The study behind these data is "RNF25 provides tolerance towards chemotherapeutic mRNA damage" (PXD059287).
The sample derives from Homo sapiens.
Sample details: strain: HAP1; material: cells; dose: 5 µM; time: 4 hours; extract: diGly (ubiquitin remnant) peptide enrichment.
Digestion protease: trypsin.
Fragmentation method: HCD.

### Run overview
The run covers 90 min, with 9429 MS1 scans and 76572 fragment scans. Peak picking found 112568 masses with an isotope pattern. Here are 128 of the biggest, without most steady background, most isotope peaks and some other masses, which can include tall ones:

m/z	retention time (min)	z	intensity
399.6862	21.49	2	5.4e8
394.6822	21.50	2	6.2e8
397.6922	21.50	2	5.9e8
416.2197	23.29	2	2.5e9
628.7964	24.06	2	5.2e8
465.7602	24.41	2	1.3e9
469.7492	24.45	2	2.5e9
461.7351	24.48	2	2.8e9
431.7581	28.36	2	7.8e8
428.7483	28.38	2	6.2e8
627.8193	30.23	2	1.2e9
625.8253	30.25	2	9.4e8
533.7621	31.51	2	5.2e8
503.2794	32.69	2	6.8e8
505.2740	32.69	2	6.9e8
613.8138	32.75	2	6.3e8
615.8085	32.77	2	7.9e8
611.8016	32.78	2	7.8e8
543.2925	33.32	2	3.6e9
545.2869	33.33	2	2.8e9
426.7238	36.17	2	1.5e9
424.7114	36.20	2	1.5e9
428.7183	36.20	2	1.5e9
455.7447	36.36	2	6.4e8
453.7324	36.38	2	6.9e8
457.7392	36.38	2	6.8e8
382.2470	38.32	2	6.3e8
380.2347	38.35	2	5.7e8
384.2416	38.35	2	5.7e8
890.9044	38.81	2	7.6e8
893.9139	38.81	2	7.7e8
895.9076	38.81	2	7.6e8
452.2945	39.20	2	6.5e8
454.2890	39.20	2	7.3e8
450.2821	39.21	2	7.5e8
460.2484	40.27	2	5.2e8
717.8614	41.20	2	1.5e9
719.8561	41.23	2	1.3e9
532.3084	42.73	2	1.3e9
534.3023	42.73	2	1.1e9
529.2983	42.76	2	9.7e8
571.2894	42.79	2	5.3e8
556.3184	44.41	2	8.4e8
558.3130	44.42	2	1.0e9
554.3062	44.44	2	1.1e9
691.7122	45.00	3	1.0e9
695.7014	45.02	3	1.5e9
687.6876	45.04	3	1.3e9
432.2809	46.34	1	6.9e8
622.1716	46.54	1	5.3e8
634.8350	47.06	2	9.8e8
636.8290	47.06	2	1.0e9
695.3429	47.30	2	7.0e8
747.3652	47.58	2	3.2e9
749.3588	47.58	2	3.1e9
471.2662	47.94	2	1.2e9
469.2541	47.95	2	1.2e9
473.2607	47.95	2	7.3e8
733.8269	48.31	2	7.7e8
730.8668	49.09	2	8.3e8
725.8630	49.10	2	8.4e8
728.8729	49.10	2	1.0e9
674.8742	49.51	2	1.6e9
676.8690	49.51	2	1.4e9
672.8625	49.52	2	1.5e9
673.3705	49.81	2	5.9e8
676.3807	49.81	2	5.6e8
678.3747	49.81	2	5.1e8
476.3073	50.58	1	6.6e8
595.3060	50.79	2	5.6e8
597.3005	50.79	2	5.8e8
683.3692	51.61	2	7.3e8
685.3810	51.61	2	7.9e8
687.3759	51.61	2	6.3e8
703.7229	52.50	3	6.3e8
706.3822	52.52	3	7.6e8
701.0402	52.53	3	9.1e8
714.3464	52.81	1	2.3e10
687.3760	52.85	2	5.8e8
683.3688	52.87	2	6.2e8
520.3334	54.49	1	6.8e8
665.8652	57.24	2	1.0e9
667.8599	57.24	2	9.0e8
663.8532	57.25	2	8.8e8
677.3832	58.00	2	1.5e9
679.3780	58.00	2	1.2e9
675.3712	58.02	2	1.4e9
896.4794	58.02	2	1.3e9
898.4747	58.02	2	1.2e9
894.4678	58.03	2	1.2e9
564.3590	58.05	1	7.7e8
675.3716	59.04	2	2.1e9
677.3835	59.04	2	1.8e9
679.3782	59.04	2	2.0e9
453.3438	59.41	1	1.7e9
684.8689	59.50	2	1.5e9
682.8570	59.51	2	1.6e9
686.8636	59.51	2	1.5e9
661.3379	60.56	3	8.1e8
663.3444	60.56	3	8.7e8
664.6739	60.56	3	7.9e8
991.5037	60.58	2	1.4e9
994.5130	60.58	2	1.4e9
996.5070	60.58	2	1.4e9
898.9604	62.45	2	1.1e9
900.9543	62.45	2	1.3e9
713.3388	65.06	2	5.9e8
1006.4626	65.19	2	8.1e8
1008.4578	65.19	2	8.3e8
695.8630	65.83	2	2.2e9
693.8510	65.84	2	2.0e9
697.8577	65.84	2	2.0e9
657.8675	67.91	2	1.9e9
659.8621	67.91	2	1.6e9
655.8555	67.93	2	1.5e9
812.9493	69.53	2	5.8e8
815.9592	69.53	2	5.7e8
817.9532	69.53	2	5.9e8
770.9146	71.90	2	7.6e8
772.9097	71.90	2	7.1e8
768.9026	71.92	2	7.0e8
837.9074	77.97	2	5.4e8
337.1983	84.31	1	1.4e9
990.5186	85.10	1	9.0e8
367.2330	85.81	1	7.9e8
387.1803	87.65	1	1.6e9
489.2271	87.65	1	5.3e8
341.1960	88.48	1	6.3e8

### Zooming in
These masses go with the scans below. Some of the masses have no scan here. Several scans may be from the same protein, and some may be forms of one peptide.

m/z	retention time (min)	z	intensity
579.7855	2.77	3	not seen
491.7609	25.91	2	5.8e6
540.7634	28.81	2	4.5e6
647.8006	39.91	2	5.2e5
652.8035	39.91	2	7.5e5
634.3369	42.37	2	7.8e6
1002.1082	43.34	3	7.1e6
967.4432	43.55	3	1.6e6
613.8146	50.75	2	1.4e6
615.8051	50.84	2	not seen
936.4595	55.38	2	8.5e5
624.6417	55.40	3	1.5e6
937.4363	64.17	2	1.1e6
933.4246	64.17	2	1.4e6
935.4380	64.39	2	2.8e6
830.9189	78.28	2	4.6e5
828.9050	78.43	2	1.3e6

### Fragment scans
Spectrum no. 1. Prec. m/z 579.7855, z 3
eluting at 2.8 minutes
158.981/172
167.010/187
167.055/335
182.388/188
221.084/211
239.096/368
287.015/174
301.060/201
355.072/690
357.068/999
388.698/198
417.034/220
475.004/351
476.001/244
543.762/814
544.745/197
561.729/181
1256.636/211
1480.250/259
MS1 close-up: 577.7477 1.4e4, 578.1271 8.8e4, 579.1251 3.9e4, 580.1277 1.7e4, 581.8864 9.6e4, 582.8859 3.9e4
First choice: none found

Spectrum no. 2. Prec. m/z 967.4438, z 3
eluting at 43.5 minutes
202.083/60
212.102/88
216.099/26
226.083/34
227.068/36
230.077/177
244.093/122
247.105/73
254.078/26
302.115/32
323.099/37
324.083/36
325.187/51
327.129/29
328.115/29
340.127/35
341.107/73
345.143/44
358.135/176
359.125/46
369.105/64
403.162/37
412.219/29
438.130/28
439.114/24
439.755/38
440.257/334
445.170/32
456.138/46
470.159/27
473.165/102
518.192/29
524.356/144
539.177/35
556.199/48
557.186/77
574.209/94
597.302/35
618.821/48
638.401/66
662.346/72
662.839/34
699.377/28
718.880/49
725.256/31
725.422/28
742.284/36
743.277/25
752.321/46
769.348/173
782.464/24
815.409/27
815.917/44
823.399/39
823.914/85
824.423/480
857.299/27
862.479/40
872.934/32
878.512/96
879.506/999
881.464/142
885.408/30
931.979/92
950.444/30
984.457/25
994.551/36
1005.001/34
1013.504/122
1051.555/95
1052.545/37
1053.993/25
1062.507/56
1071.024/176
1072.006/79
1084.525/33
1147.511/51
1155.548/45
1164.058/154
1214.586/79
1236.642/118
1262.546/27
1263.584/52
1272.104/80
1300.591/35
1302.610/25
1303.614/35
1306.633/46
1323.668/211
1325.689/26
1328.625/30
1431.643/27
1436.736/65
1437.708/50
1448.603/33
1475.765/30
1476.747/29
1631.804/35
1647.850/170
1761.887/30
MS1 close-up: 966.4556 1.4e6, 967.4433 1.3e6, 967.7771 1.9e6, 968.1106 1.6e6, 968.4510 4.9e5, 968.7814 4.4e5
First choice: NDQDTWDYTNPNLSGQGDPGSNPNK(+4)R(+6) [99%]
From: Heterogeneous nuclear ribonucleoprotein L (HNRNPL, P14866)
Matched peaks: 202.083 = a2, 212.102 = internal NP, 216.099 = internal TN, 230.077 = b2, 244.093 = internal DQ, 302.115 = internal WD, 325.187 = internal PNL, 327.129 = internal GDPG, 340.127 = b3-H2O, 341.107 = b3-NH3, 345.143 = internal QDT, 358.135 = b3, 403.162 = internal DTW, 412.219 = internal PNLS, 440.257 = y8²⁺, 445.170 = a4, 456.138 = b4-NH3, 473.165 = b4, 518.192 = internal DTWD, 524.356 = y4, 556.199 = b5-H2O, 557.186 = b5-NH3, 574.209 = b5, 597.302 = internal PNLSGQ, 618.821 = y12²⁺, 638.401 = y5, 662.346 = y13²⁺, 718.880 = y14²⁺, 725.422 = y6, 742.284 = b6-H2O, 743.277 = b6-NH3, 782.464 = y7, 815.409 = y16-H2O²⁺, 815.917 = y16-NH3²⁺, 824.423 = y16²⁺, 857.299 = b7-H2O, 862.479 = y8-NH3, 872.934 = y17-NH3²⁺, 879.506 = y8, 881.464 = y17²⁺, 931.979 = y18²⁺, 994.551 = y9, 1005.001 = y19-NH3²⁺, 1013.504 = y19²⁺, 1051.555 = y10, 1062.507 = y20-NH3²⁺, 1071.024 = y20²⁺, 1155.548 = y21-NH3²⁺, 1164.058 = y21²⁺, 1214.586 = y22²⁺, 1236.642 = y12, 1263.584 = y23-NH3²⁺, 1272.104 = y23²⁺, 1306.633 = y13-NH3, 1323.668 = y13, 1436.736 = y14, 1647.850 = y16, 1761.887 = y17

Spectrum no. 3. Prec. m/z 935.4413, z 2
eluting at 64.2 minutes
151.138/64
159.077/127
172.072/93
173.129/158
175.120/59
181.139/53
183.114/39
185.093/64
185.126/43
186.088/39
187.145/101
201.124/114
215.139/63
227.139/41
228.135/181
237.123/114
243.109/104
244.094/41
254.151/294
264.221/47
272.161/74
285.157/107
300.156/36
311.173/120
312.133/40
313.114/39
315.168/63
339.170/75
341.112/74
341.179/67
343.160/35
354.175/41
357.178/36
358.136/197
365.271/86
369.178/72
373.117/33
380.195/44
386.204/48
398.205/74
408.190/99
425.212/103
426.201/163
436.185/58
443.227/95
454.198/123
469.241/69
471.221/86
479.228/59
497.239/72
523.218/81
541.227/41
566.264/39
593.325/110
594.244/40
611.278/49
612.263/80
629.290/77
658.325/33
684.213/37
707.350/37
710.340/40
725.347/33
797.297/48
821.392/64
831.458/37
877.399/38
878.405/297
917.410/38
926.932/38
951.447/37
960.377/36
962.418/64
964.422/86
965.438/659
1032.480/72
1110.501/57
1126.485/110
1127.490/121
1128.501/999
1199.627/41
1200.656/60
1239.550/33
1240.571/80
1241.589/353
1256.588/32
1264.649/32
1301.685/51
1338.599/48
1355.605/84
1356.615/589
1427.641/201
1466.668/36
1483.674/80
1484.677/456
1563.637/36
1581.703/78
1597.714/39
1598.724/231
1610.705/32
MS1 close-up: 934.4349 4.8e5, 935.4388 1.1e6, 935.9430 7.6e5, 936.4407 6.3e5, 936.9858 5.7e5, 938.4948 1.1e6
First choice: ASLNGADIYSGC[+125.0477]C[+125.0477]TLK[+4.0251] [90%]
From: Heterogeneous nuclear ribonucleoprotein L (HNRNPL, P14866)
Matched peaks: 151.138 = y1, 159.077 = b2, 172.072 = internal NG, 173.129 = internal SL-CO, 183.114 = internal SL-H2O, 187.145 = internal TL-CO, 201.124 = internal SL, 215.139 = internal TL, 228.135 = internal LN, 243.109 = internal NGA, 244.094 = internal GAD, 254.151 = b3-H2O, 264.221 = y2, 272.161 = b3, 285.157 = internal LNG, 300.156 = internal ADI, 315.168 = internal SLN, 357.178 = internal GADI, 358.136 = internal NGAD, 365.271 = y3, 369.178 = b4-NH3, 373.117 = internal SGC[+125.0477], 386.204 = b4, 425.212 = b5-H2O, 426.201 = b5-NH3, 443.227 = b5, 497.239 = b6-NH3, 593.325 = y4, 611.278 = b7-H2O, 612.263 = b7-NH3, 629.290 = b7, 725.347 = b8-NH3, 821.392 = y5, 878.405 = y6, 926.932 = prec-NH3²⁺, 965.438 = y7, 1032.480 = b11-NH3, 1110.501 = y8-H2O, 1128.501 = y8, 1241.589 = y9, 1338.599 = y10-H2O, 1356.615 = y10, 1427.641 = y11, 1466.668 = y12-H2O, 1484.677 = y12, 1581.703 = y13-NH3, 1598.724 = y13

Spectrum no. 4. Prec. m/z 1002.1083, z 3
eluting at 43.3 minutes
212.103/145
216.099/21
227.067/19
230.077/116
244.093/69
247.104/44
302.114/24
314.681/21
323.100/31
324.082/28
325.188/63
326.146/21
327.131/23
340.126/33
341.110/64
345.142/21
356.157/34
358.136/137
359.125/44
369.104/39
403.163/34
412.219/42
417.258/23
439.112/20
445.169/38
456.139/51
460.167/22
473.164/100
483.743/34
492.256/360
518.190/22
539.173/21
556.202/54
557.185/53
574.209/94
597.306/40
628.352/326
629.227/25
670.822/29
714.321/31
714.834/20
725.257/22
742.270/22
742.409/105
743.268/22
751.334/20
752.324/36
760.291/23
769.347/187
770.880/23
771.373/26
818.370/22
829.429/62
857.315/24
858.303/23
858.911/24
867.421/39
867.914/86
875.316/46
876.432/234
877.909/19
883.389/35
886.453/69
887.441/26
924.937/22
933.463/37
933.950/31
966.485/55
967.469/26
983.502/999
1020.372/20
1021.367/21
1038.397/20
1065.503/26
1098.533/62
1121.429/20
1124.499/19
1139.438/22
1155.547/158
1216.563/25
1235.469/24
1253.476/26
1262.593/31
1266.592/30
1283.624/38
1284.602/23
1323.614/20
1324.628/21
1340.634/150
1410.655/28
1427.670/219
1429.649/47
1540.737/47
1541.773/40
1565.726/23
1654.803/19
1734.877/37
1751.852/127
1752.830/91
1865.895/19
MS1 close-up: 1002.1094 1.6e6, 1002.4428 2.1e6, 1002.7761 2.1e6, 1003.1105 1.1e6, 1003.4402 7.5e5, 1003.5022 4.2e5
Relative to scan 2, this peptide measures about 103.99 Da heavier. Recurring here: scan 2's b2, b3, b4 and b5. Shifted by that mass: scan 2's y4 to 628.352, y5 to 742.409, y6 to 829.429, y7 to 886.453, y8 to 983.502.
First choice: NDQDTWDYTNPNLSGQGDPGSNPNK(gg)R [99%]
From: Heterogeneous nuclear ribonucleoprotein L (HNRNPL, P14866)
Matched peaks: 212.103 = internal NP, 216.099 = internal TN, 230.077 = b2, 244.093 = internal DQ, 302.114 = internal WD, 314.681 = y4²⁺, 325.188 = internal PNL, 326.146 = internal NPN, 327.131 = internal GDPG, 340.126 = b3-H2O, 341.110 = b3-NH3, 345.142 = internal QDT, 356.157 = internal PGSN, 358.136 = b3, 403.163 = internal DTW, 412.219 = internal PNLS, 417.258 = y2, 445.169 = a4, 456.139 = b4-NH3, 460.167 = internal DQDT, 473.164 = b4, 483.743 = y8-NH3²⁺, 492.256 = y8²⁺, 518.190 = internal DTWD, 556.202 = b5-H2O, 557.185 = b5-NH3, 574.209 = b5, 628.352 = y4, 670.822 = y12²⁺, 742.270 = b6-H2O, 742.409 = y5, 743.268 = b6-NH3, 760.291 = b6, 770.880 = y14²⁺, 829.429 = y6, 857.315 = b7-H2O, 858.303 = b7-NH3, 867.421 = y16-H2O²⁺, 867.914 = y16-NH3²⁺, 875.316 = b7, 876.432 = y16²⁺, 886.453 = y7, 924.937 = y17-NH3²⁺, 933.463 = y17²⁺, 966.485 = y8-NH3, 983.502 = y8, 1020.372 = b8-H2O, 1021.367 = b8-NH3, 1038.397 = b8, 1065.503 = y19²⁺, 1098.533 = y9, 1121.429 = b9-H2O, 1139.438 = b9, 1155.547 = y10, 1235.469 = b10-H2O, 1253.476 = b10, 1266.592 = y22²⁺, 1283.624 = y11, 1323.614 = y12-NH3, 1324.628 = y12-NH3 iso1, 1340.634 = y12, 1410.655 = y13-NH3, 1427.670 = y13, 1540.737 = y14, 1654.803 = y15, 1751.852 = y16, 1865.895 = y17

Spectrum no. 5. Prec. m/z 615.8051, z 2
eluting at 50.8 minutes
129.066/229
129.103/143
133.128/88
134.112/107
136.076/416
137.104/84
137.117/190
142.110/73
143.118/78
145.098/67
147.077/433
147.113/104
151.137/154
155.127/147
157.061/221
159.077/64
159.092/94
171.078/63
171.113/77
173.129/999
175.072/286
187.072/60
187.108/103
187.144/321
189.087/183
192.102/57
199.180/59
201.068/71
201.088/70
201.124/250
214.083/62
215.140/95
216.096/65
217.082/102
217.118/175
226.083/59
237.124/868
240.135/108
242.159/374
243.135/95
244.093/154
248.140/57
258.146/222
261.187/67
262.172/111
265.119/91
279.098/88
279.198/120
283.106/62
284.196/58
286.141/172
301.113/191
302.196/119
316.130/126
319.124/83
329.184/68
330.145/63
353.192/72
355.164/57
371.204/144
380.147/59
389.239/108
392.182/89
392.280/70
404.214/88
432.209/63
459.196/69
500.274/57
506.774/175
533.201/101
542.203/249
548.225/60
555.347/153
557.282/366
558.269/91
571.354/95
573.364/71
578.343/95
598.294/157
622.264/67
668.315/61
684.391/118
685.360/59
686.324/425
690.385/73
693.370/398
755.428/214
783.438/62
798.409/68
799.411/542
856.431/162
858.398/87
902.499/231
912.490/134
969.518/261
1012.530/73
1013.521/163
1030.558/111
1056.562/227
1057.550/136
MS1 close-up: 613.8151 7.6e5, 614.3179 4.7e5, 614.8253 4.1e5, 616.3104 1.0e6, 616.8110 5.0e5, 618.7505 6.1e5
First choice: SSSGLLEWESK(+8) [90%]
From: Heterogeneous nuclear ribonucleoprotein L (HNRNPL, P14866)
Matched peaks: 137.117 = y1-H2O, 147.077 = a2, 155.127 = y1, 157.061 = b2-H2O, 159.092 = immonium W, 175.072 = b2, 240.135 = internal SGL-H2O, 242.159 = y2, 244.093 = b3-H2O, 258.146 = internal SGL, 284.196 = internal GLL, 301.113 = b4-H2O, 319.124 = b4, 353.192 = y3-H2O, 371.204 = y3, 404.214 = a5, 432.209 = b5, 557.282 = y4, 668.315 = y5-H2O, 686.324 = y5, 799.411 = y6, 912.490 = y7, 969.518 = y8

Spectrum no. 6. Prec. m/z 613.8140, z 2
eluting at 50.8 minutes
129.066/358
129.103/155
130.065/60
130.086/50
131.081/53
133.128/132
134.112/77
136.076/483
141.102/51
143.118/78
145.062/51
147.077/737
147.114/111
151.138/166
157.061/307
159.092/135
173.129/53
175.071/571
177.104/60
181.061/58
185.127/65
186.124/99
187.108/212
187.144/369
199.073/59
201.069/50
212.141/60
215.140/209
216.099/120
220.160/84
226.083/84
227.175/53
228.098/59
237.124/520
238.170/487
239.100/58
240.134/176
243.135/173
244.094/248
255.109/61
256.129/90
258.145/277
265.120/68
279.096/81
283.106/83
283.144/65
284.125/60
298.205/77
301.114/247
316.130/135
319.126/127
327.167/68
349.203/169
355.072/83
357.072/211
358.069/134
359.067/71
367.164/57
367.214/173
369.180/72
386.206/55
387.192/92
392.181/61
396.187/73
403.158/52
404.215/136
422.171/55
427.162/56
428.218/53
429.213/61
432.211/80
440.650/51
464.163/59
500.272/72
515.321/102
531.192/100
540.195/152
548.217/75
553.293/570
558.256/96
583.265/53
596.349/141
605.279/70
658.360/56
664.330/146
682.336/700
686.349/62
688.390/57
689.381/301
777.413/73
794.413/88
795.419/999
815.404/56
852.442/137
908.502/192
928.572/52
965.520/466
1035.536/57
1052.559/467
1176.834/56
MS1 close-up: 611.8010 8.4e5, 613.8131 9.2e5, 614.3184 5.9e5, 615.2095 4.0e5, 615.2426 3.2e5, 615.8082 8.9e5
Relative to scan 5, this peptide measures about 3.98 Da lighter. Shared peaks include that scan's b2, b4 and b5. Moved by the same mass: that scan's y2 to 238.170, y3 to 367.214, y4 to 553.293, y5 to 682.336, y6 to 795.419.
First choice: SSSGLLEWESK(+4) [99%]
From: Heterogeneous nuclear ribonucleoprotein L (HNRNPL, P14866)
Matched peaks: 133.128 = y1-H2O, 134.112 = y1-NH3, 145.062 = internal SG, 147.077 = a2, 151.138 = y1, 157.061 = b2-H2O, 159.092 = immonium W, 175.071 = b2, 215.140 = internal LE-CO, 220.160 = y2-H2O, 227.175 = internal LL, 238.170 = y2, 240.134 = internal SGL-H2O, 243.135 = internal LE, 244.094 = b3-H2O, 258.145 = internal SGL, 301.114 = b4-H2O, 316.130 = internal EW, 319.126 = b4, 349.203 = y3-H2O, 367.214 = y3, 404.215 = a5, 429.213 = internal LEW, 432.211 = b5, 553.293 = y4, 558.256 = internal LEWE, 664.330 = y5-H2O, 682.336 = y5, 777.413 = y6-H2O, 795.419 = y6, 908.502 = y7, 965.520 = y8, 1035.536 = y9-NH3, 1052.559 = y9

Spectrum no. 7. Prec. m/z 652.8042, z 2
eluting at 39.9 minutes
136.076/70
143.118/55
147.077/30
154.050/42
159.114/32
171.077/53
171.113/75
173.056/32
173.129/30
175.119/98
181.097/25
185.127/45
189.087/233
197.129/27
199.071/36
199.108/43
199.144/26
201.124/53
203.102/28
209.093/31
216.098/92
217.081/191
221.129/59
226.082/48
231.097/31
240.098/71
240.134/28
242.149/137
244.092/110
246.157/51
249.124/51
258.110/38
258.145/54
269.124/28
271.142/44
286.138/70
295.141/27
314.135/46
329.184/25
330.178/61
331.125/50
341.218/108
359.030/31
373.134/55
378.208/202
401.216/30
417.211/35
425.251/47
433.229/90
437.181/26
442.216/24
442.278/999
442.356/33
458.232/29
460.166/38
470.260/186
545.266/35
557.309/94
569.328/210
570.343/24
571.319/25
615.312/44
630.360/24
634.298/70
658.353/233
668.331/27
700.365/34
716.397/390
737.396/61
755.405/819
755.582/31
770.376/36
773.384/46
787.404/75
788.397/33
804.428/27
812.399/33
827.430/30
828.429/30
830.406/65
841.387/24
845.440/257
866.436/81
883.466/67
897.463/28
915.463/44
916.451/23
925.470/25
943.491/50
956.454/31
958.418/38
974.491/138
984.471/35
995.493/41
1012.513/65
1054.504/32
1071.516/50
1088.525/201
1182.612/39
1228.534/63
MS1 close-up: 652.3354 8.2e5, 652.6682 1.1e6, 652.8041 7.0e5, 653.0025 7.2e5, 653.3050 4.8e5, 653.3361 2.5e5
First choice: SENEEFVEVGR(+10) [99%]
From: cAMP-dependent protein kinase type I-alpha regulatory subunit (PRKAR1A, P10644)
Matched peaks: 185.127 = y1, 189.087 = a2, 199.071 = b2-H2O, 217.081 = b2, 242.149 = y2, 286.138 = internal EVG, 331.125 = b3, 341.218 = y3, 373.134 = internal ENE, 460.166 = b4, 470.260 = y4, 569.328 = y5, 716.397 = y6, 827.430 = y7-H2O, 828.429 = y7-H2O iso1, 845.440 = y7, 974.491 = y8, 1088.525 = y9

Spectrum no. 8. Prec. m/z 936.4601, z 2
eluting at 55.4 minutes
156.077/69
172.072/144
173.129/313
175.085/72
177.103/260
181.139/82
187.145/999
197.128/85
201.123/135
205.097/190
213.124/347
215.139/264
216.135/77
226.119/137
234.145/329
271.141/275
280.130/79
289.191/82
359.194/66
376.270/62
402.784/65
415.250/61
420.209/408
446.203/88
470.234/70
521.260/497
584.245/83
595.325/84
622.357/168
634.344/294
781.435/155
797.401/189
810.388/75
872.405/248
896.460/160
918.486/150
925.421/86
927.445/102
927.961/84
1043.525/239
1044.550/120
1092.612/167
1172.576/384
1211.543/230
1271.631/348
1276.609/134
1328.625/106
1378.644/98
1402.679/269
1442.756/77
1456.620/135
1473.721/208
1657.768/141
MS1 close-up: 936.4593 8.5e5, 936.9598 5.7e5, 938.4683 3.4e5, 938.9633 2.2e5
First choice: NGVQAMVEFDSVQSAQR(+6) [99%]
From: Heterogeneous nuclear ribonucleoprotein L (HNRNPL, P14866)
Matched peaks: 172.072 = b2, 181.139 = y1, 271.141 = b3, 470.234 = b5, 584.245 = b6-NH3, 595.325 = y5, 781.435 = y7, 896.460 = y8, 927.445 = prec-H2O²⁺, 1043.525 = y9, 1172.576 = y10, 1271.631 = y11, 1402.679 = y12, 1473.721 = y13

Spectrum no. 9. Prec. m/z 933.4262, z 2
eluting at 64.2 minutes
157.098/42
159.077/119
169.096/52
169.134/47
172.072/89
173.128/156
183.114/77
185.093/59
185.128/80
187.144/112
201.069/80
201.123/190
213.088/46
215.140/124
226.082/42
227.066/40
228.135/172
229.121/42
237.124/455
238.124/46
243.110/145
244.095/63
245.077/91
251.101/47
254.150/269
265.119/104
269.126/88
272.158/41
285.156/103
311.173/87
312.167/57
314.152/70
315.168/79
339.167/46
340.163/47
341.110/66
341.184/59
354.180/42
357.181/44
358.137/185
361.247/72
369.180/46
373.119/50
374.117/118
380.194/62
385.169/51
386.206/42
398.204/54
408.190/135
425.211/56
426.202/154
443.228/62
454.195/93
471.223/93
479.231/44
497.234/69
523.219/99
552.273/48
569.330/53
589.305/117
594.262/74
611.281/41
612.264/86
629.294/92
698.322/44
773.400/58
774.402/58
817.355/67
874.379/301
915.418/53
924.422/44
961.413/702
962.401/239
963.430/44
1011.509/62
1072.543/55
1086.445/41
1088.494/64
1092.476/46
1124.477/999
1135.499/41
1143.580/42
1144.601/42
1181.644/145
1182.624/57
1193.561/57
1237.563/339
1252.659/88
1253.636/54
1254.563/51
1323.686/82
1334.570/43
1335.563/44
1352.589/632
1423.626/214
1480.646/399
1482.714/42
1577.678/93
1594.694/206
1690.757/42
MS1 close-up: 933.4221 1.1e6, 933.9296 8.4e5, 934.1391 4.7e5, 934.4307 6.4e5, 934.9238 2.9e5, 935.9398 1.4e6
Compared with scan 3, this peptide measures about 4.03 Da lighter. Shared peaks include scan 3's b2, b3, b4, b5 and b7. Shifted by that mass: scan 3's y3 to 361.247, y4 to 589.305, y5 to 817.355, y6 to 874.379, y7 to 961.413.
First choice: ASLNGADIYSGC[+125.0477]C[+125.0477]TLK [90%]
From: Heterogeneous nuclear ribonucleoprotein L (HNRNPL, P14866)
Matched peaks: 159.077 = b2, 172.072 = internal NG, 173.128 = internal SL-CO, 183.114 = internal SL-H2O, 187.144 = internal TL-CO, 201.123 = internal SL, 215.140 = internal TL, 228.135 = internal LN, 229.121 = internal DI, 243.110 = internal NGA, 244.095 = internal GAD, 251.101 = internal YS, 254.150 = b3-H2O, 272.158 = b3, 285.156 = internal LNG, 315.168 = internal SLN, 358.137 = internal NGAD, 361.247 = y3, 369.180 = b4-NH3, 373.119 = internal SGC[+125.0477], 386.206 = b4, 425.211 = b5-H2O, 426.202 = b5-NH3, 443.228 = b5, 497.234 = b6-NH3, 589.305 = y4, 611.281 = b7-H2O, 612.264 = b7-NH3, 629.294 = b7, 817.355 = y5, 874.379 = y6, 924.422 = prec-H2O²⁺, 961.413 = y7, 1124.477 = y8, 1237.563 = y9, 1334.570 = y10-H2O, 1335.563 = y10-NH3, 1352.589 = y10, 1423.626 = y11, 1480.646 = y12, 1577.678 = y13-NH3, 1594.694 = y13, 1690.757 = y14-NH3

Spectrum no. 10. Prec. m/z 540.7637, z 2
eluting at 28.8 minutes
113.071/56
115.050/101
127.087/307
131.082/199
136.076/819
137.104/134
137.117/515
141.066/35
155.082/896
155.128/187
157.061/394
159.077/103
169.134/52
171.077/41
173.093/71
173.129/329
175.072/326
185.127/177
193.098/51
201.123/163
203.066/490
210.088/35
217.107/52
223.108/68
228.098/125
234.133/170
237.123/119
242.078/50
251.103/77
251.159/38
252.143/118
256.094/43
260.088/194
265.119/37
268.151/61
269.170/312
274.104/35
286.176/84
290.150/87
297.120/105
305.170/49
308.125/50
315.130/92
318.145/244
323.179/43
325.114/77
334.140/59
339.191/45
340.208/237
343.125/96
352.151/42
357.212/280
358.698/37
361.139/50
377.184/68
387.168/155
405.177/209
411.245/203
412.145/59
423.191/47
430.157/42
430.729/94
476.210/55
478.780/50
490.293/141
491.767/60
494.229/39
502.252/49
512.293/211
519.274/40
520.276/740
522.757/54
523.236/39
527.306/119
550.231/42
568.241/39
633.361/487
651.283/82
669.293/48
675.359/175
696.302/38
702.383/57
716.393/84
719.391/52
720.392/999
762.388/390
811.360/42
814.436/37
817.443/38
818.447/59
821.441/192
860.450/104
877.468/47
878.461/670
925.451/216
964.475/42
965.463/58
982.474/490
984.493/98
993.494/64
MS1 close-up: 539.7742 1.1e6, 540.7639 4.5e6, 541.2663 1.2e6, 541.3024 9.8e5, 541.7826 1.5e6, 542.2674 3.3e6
First choice: SDGTSLYATR(+10) [99%]
From: Probable arginine--tRNA ligase, mitochondrial (RARS2, Q5T160)
Matched peaks: 136.076 = immonium Y, 175.072 = a2, 185.127 = y1, 203.066 = b2, 242.078 = b3-H2O, 256.094 = internal DGT-H2O, 260.088 = b3, 274.104 = internal DGT, 286.176 = y2, 343.125 = b4-H2O, 357.212 = y3, 361.139 = b4, 430.157 = b5-H2O, 430.729 = y8-H2O²⁺, 520.276 = y4, 633.361 = y5, 702.383 = y6-H2O, 720.392 = y6, 821.441 = y7, 860.450 = y8-H2O, 878.461 = y8, 993.494 = y9

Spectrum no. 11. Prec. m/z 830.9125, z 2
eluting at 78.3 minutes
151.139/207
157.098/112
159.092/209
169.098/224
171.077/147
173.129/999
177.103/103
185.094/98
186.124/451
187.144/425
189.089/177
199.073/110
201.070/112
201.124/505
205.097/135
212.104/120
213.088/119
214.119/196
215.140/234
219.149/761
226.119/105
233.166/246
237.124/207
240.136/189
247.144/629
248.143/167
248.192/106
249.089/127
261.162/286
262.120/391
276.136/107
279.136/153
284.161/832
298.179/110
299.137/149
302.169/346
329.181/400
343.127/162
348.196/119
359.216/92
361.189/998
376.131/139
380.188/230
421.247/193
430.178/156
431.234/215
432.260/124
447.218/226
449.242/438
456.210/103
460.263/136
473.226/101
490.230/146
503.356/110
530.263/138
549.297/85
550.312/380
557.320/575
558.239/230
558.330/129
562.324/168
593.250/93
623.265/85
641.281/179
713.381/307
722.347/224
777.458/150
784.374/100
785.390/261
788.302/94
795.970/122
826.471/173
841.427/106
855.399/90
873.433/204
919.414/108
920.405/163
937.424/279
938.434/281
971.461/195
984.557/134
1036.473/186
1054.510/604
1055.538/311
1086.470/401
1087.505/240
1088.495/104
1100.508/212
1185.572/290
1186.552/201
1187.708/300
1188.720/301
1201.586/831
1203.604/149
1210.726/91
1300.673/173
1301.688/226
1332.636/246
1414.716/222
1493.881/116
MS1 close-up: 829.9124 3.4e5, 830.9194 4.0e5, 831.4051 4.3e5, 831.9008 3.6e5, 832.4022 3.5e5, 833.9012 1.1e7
First choice: VFNVFC[+125.0477]LYGNVEK[+4.0251] [75%]; alternatively none of these [25%]
From: Heterogeneous nuclear ribonucleoprotein L (HNRNPL, P14866), if the peptide is right
Matched peaks: 151.139 = y1, 219.149 = a2, 247.144 = b2, 361.189 = b3, 432.260 = a4, 460.263 = b4, 550.312 = y5, 713.381 = y6, 826.471 = y7, 1054.510 = y8, 1201.586 = y9, 1300.673 = y10, 1414.716 = y11

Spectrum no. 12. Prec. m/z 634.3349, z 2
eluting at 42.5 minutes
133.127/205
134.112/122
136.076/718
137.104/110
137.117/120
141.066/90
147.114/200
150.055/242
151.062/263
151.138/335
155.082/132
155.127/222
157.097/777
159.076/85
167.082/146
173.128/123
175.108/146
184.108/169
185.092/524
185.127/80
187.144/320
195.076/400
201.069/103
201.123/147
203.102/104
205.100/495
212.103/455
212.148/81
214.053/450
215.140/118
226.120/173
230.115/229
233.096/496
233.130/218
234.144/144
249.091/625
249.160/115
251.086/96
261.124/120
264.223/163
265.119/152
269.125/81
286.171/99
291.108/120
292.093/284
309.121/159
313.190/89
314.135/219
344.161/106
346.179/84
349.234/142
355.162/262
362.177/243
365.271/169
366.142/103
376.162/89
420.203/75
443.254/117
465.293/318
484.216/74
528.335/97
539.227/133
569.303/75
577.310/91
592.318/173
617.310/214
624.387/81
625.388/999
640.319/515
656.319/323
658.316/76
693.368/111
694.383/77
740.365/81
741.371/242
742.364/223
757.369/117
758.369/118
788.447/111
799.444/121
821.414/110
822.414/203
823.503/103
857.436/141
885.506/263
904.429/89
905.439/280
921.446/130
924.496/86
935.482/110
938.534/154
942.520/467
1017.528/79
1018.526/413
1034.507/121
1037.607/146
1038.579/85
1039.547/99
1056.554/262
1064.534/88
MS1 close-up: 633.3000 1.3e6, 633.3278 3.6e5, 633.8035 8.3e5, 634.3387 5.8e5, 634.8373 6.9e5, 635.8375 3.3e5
First choice: NPNGPYPYTLK(+4) [99%]
From: Heterogeneous nuclear ribonucleoprotein L (HNRNPL, P14866)
Matched peaks: 133.127 = y1-H2O, 134.112 = y1-NH3, 136.076 = immonium Y, 151.138 = y1, 184.108 = a2, 195.076 = b2-NH3, 212.103 = b2, 264.223 = y2, 269.125 = internal PNG, 309.121 = b3-NH3, 365.271 = y3, 366.142 = b4-NH3, 443.254 = y7²⁺, 528.335 = y4, 577.310 = y10²⁺, 625.388 = y5, 788.447 = y6, 885.506 = y7, 924.496 = y8-H2O, 942.520 = y8, 1039.547 = y9-NH3, 1056.554 = y9

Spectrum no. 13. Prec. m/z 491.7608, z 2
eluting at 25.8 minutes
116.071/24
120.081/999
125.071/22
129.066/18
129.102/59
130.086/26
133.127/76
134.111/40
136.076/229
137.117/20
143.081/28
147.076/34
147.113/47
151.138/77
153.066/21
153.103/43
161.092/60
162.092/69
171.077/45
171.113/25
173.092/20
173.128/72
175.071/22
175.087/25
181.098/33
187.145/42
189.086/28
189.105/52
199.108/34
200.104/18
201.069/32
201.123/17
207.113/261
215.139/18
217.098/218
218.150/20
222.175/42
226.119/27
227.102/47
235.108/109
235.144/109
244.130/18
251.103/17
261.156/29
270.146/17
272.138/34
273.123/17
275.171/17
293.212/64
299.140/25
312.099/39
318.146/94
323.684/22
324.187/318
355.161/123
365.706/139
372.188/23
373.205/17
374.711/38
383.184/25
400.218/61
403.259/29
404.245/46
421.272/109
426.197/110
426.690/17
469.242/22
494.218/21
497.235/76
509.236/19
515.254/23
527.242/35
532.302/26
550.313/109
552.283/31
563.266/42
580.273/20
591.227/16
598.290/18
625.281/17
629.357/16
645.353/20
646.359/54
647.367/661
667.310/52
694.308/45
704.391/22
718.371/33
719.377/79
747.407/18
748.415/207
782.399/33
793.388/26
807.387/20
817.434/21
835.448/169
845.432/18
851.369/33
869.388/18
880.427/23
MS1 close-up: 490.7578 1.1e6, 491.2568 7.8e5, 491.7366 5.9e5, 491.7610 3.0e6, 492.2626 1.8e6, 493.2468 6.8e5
First choice: FSTPEQAAK(+4) [99%]
From: Heterogeneous nuclear ribonucleoprotein L (HNRNPL, P14866)
Matched peaks: 120.081 = immonium F, 133.127 = y1-H2O, 134.111 = y1-NH3, 143.081 = internal AA, 151.138 = y1, 161.092 = internal ST-CO, 171.077 = internal ST-H2O, 171.113 = internal TP-CO, 181.098 = internal TP-H2O, 189.086 = internal ST, 199.108 = internal TP, 200.104 = internal QA, 207.113 = a2, 217.098 = b2-H2O, 222.175 = y2, 227.102 = internal PE, 235.108 = b2, 293.212 = y3, 318.146 = b3-H2O, 324.187 = y6²⁺, 355.161 = internal PEQ, 365.706 = y7-H2O²⁺, 374.711 = y7²⁺, 403.259 = y4-H2O, 404.245 = y4-NH3, 421.272 = y4, 426.197 = internal PEQA, 497.235 = internal PEQAA, 532.302 = y5-H2O, 550.313 = y5, 629.357 = y6-H2O, 647.367 = y6, 748.415 = y7, 817.434 = y8-H2O, 835.448 = y8

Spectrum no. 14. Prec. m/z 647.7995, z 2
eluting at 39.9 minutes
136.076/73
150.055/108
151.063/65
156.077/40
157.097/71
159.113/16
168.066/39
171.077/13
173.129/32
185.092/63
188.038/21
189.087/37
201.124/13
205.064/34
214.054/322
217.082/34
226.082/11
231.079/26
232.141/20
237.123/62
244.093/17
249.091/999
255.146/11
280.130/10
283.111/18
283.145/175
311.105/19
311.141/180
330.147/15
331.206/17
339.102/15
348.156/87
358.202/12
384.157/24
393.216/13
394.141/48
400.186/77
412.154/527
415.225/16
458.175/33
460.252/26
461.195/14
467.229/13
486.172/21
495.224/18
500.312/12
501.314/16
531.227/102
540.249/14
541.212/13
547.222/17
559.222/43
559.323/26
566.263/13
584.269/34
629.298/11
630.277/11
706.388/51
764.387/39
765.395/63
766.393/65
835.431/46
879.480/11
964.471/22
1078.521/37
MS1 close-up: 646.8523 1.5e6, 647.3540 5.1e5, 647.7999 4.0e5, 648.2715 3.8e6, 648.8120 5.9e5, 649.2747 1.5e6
Relative to scan 7, the neutral mass is about 10.01 Da lighter. The peaks in common include scan 7's b2. Shifted by that mass: scan 7's y2 to 232.141, y3 to 331.206, y4 to 460.252, y5 to 559.323, y6 to 706.388.
First choice: SENEEFVEVGR [90%]
From: cAMP-dependent protein kinase type I-alpha regulatory subunit (PRKAR1A, P10644)
Matched peaks: 189.087 = a2, 217.082 = b2, 232.141 = y2, 331.206 = y3, 460.252 = y4, 559.323 = y5, 706.388 = y6, 835.431 = y7, 964.471 = y8, 1078.521 = y9

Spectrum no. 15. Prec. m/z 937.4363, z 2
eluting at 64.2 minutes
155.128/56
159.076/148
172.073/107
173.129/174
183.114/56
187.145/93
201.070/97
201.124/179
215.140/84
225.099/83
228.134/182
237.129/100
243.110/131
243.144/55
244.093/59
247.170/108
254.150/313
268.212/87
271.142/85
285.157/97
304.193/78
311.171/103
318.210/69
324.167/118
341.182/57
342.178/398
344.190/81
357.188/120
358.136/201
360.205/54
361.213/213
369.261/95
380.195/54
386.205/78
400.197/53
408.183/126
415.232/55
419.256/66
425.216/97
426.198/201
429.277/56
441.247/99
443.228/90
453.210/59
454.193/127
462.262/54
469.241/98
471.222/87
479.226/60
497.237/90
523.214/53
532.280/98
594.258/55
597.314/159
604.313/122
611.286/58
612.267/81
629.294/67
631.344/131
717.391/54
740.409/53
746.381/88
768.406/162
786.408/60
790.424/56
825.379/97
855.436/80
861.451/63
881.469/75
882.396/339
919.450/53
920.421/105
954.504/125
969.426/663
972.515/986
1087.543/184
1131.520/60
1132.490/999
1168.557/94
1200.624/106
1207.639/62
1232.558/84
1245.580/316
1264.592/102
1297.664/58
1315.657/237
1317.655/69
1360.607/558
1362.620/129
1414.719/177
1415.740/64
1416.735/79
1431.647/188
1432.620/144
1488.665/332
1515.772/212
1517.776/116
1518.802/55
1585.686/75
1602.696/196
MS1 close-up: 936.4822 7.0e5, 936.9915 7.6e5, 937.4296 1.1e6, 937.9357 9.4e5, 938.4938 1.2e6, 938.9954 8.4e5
Against scan 9, this peptide measures about 8.02 Da heavier. Recurring here: that scan's b2, b4, b5 and b7. Moved by the same mass: scan 9's y3 to 369.261, y4 to 597.314, y5 to 825.379, y6 to 882.396, y7 to 969.426.
First choice: ASLNGADIYSGC[+125.0477]C[+125.0477]TLK[+8.0142] [90%]
From: Heterogeneous nuclear ribonucleoprotein L (HNRNPL, P14866)
Matched peaks: 155.128 = y1, 159.076 = b2, 243.110 = internal NGA, 244.093 = internal GAD, 254.150 = b3-H2O, 268.212 = y2, 285.157 = internal LNG, 358.136 = internal NGAD, 369.261 = y3, 386.205 = b4, 415.232 = a5, 425.216 = b5-H2O, 426.198 = b5-NH3, 443.228 = b5, 497.237 = b6-NH3, 597.314 = y4, 611.286 = b7-H2O, 612.267 = b7-NH3, 629.294 = b7, 825.379 = y5, 882.396 = y6, 969.426 = y7, 1132.490 = y8, 1245.580 = y9, 1360.607 = y10, 1431.647 = y11, 1488.665 = y12, 1585.686 = y13-NH3, 1602.696 = y13

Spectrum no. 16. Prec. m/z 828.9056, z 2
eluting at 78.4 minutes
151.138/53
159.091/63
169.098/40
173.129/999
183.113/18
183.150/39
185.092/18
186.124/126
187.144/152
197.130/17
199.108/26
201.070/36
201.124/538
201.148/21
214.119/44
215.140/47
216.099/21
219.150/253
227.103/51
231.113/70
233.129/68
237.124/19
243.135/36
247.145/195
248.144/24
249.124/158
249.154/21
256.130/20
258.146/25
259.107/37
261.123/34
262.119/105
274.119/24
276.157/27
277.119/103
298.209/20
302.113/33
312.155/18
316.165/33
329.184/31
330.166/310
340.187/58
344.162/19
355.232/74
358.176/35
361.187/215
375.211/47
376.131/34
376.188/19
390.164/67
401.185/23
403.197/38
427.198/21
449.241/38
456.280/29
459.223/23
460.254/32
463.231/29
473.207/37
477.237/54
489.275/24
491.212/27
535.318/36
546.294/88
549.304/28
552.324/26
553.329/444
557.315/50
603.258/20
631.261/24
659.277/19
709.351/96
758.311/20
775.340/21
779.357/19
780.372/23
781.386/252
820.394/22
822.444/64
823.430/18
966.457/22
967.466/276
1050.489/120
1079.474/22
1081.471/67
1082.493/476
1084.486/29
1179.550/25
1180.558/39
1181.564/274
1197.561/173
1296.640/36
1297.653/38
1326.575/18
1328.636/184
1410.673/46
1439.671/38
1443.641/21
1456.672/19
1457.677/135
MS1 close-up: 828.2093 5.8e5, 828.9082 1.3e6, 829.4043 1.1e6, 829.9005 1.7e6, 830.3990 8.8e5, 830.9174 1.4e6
First choice: VFNVFC[+125.0477]LYGNVEK [90%]
From: Heterogeneous nuclear ribonucleoprotein L (HNRNPL, P14866)
Matched peaks: 219.150 = a2, 247.145 = b2, 258.146 = y2-H2O, 276.157 = y2, 344.162 = b3-NH3, 361.187 = b3, 460.254 = b4, 489.275 = y4, 546.294 = y5, 709.351 = y6, 820.394 = prec-NH3²⁺, 822.444 = y7, 1050.489 = y8, 1179.550 = y9-H2O, 1197.561 = y9, 1296.640 = y10, 1297.653 = y10 iso1, 1410.673 = y11

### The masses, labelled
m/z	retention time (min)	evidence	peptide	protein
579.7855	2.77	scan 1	not assigned	-
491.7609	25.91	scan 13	FSTPEQAAK(+4)	HNRNPL
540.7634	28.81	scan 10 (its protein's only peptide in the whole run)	SDGTSLYATR(+10)	RARS2 (rests on one peptide)
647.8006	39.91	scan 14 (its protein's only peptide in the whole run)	SENEEFVEVGR	PRKAR1A (rests on one peptide)
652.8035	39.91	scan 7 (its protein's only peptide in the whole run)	SENEEFVEVGR(+10)	PRKAR1A (rests on one peptide)
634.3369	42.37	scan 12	NPNGPYPYTLK(+4)	HNRNPL
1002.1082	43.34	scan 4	NDQDTWDYTNPNLSGQGDPGSNPNK(gg)R	HNRNPL
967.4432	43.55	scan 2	NDQDTWDYTNPNLSGQGDPGSNPNK(+4)R(+6)	HNRNPL
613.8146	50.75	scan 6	SSSGLLEWESK(+4)	HNRNPL
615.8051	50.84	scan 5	SSSGLLEWESK(+8)	HNRNPL
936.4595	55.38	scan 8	NGVQAMVEFDSVQSAQR(+6)	HNRNPL
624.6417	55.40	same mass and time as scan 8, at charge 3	NGVQAMVEFDSVQSAQR(+6)	HNRNPL
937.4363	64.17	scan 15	ASLNGADIYSGC[+125.0477]C[+125.0477]TLK[+8.0142]	HNRNPL
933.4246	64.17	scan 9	ASLNGADIYSGC[+125.0477]C[+125.0477]TLK	HNRNPL
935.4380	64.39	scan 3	ASLNGADIYSGC[+125.0477]C[+125.0477]TLK[+4.0251]	HNRNPL
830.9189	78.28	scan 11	VFNVFC[+125.0477]LYGNVEK[+4.0251] (uncertain)	HNRNPL, if the peptide is right
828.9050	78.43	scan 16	VFNVFC[+125.0477]LYGNVEK	HNRNPL

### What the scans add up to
- Scans 2, 3, 4, 5, 6, 8, 9, 12, 13, 15 and 16: 7 peptides of Heterogeneous nuclear ribonucleoprotein L (HNRNPL, P14866). These scans cover residues 230-246, 249-264, 278-303, 399-411, 485-493, 542-552 and 569-579 of its 589 residues. Scan 11 may belong here too.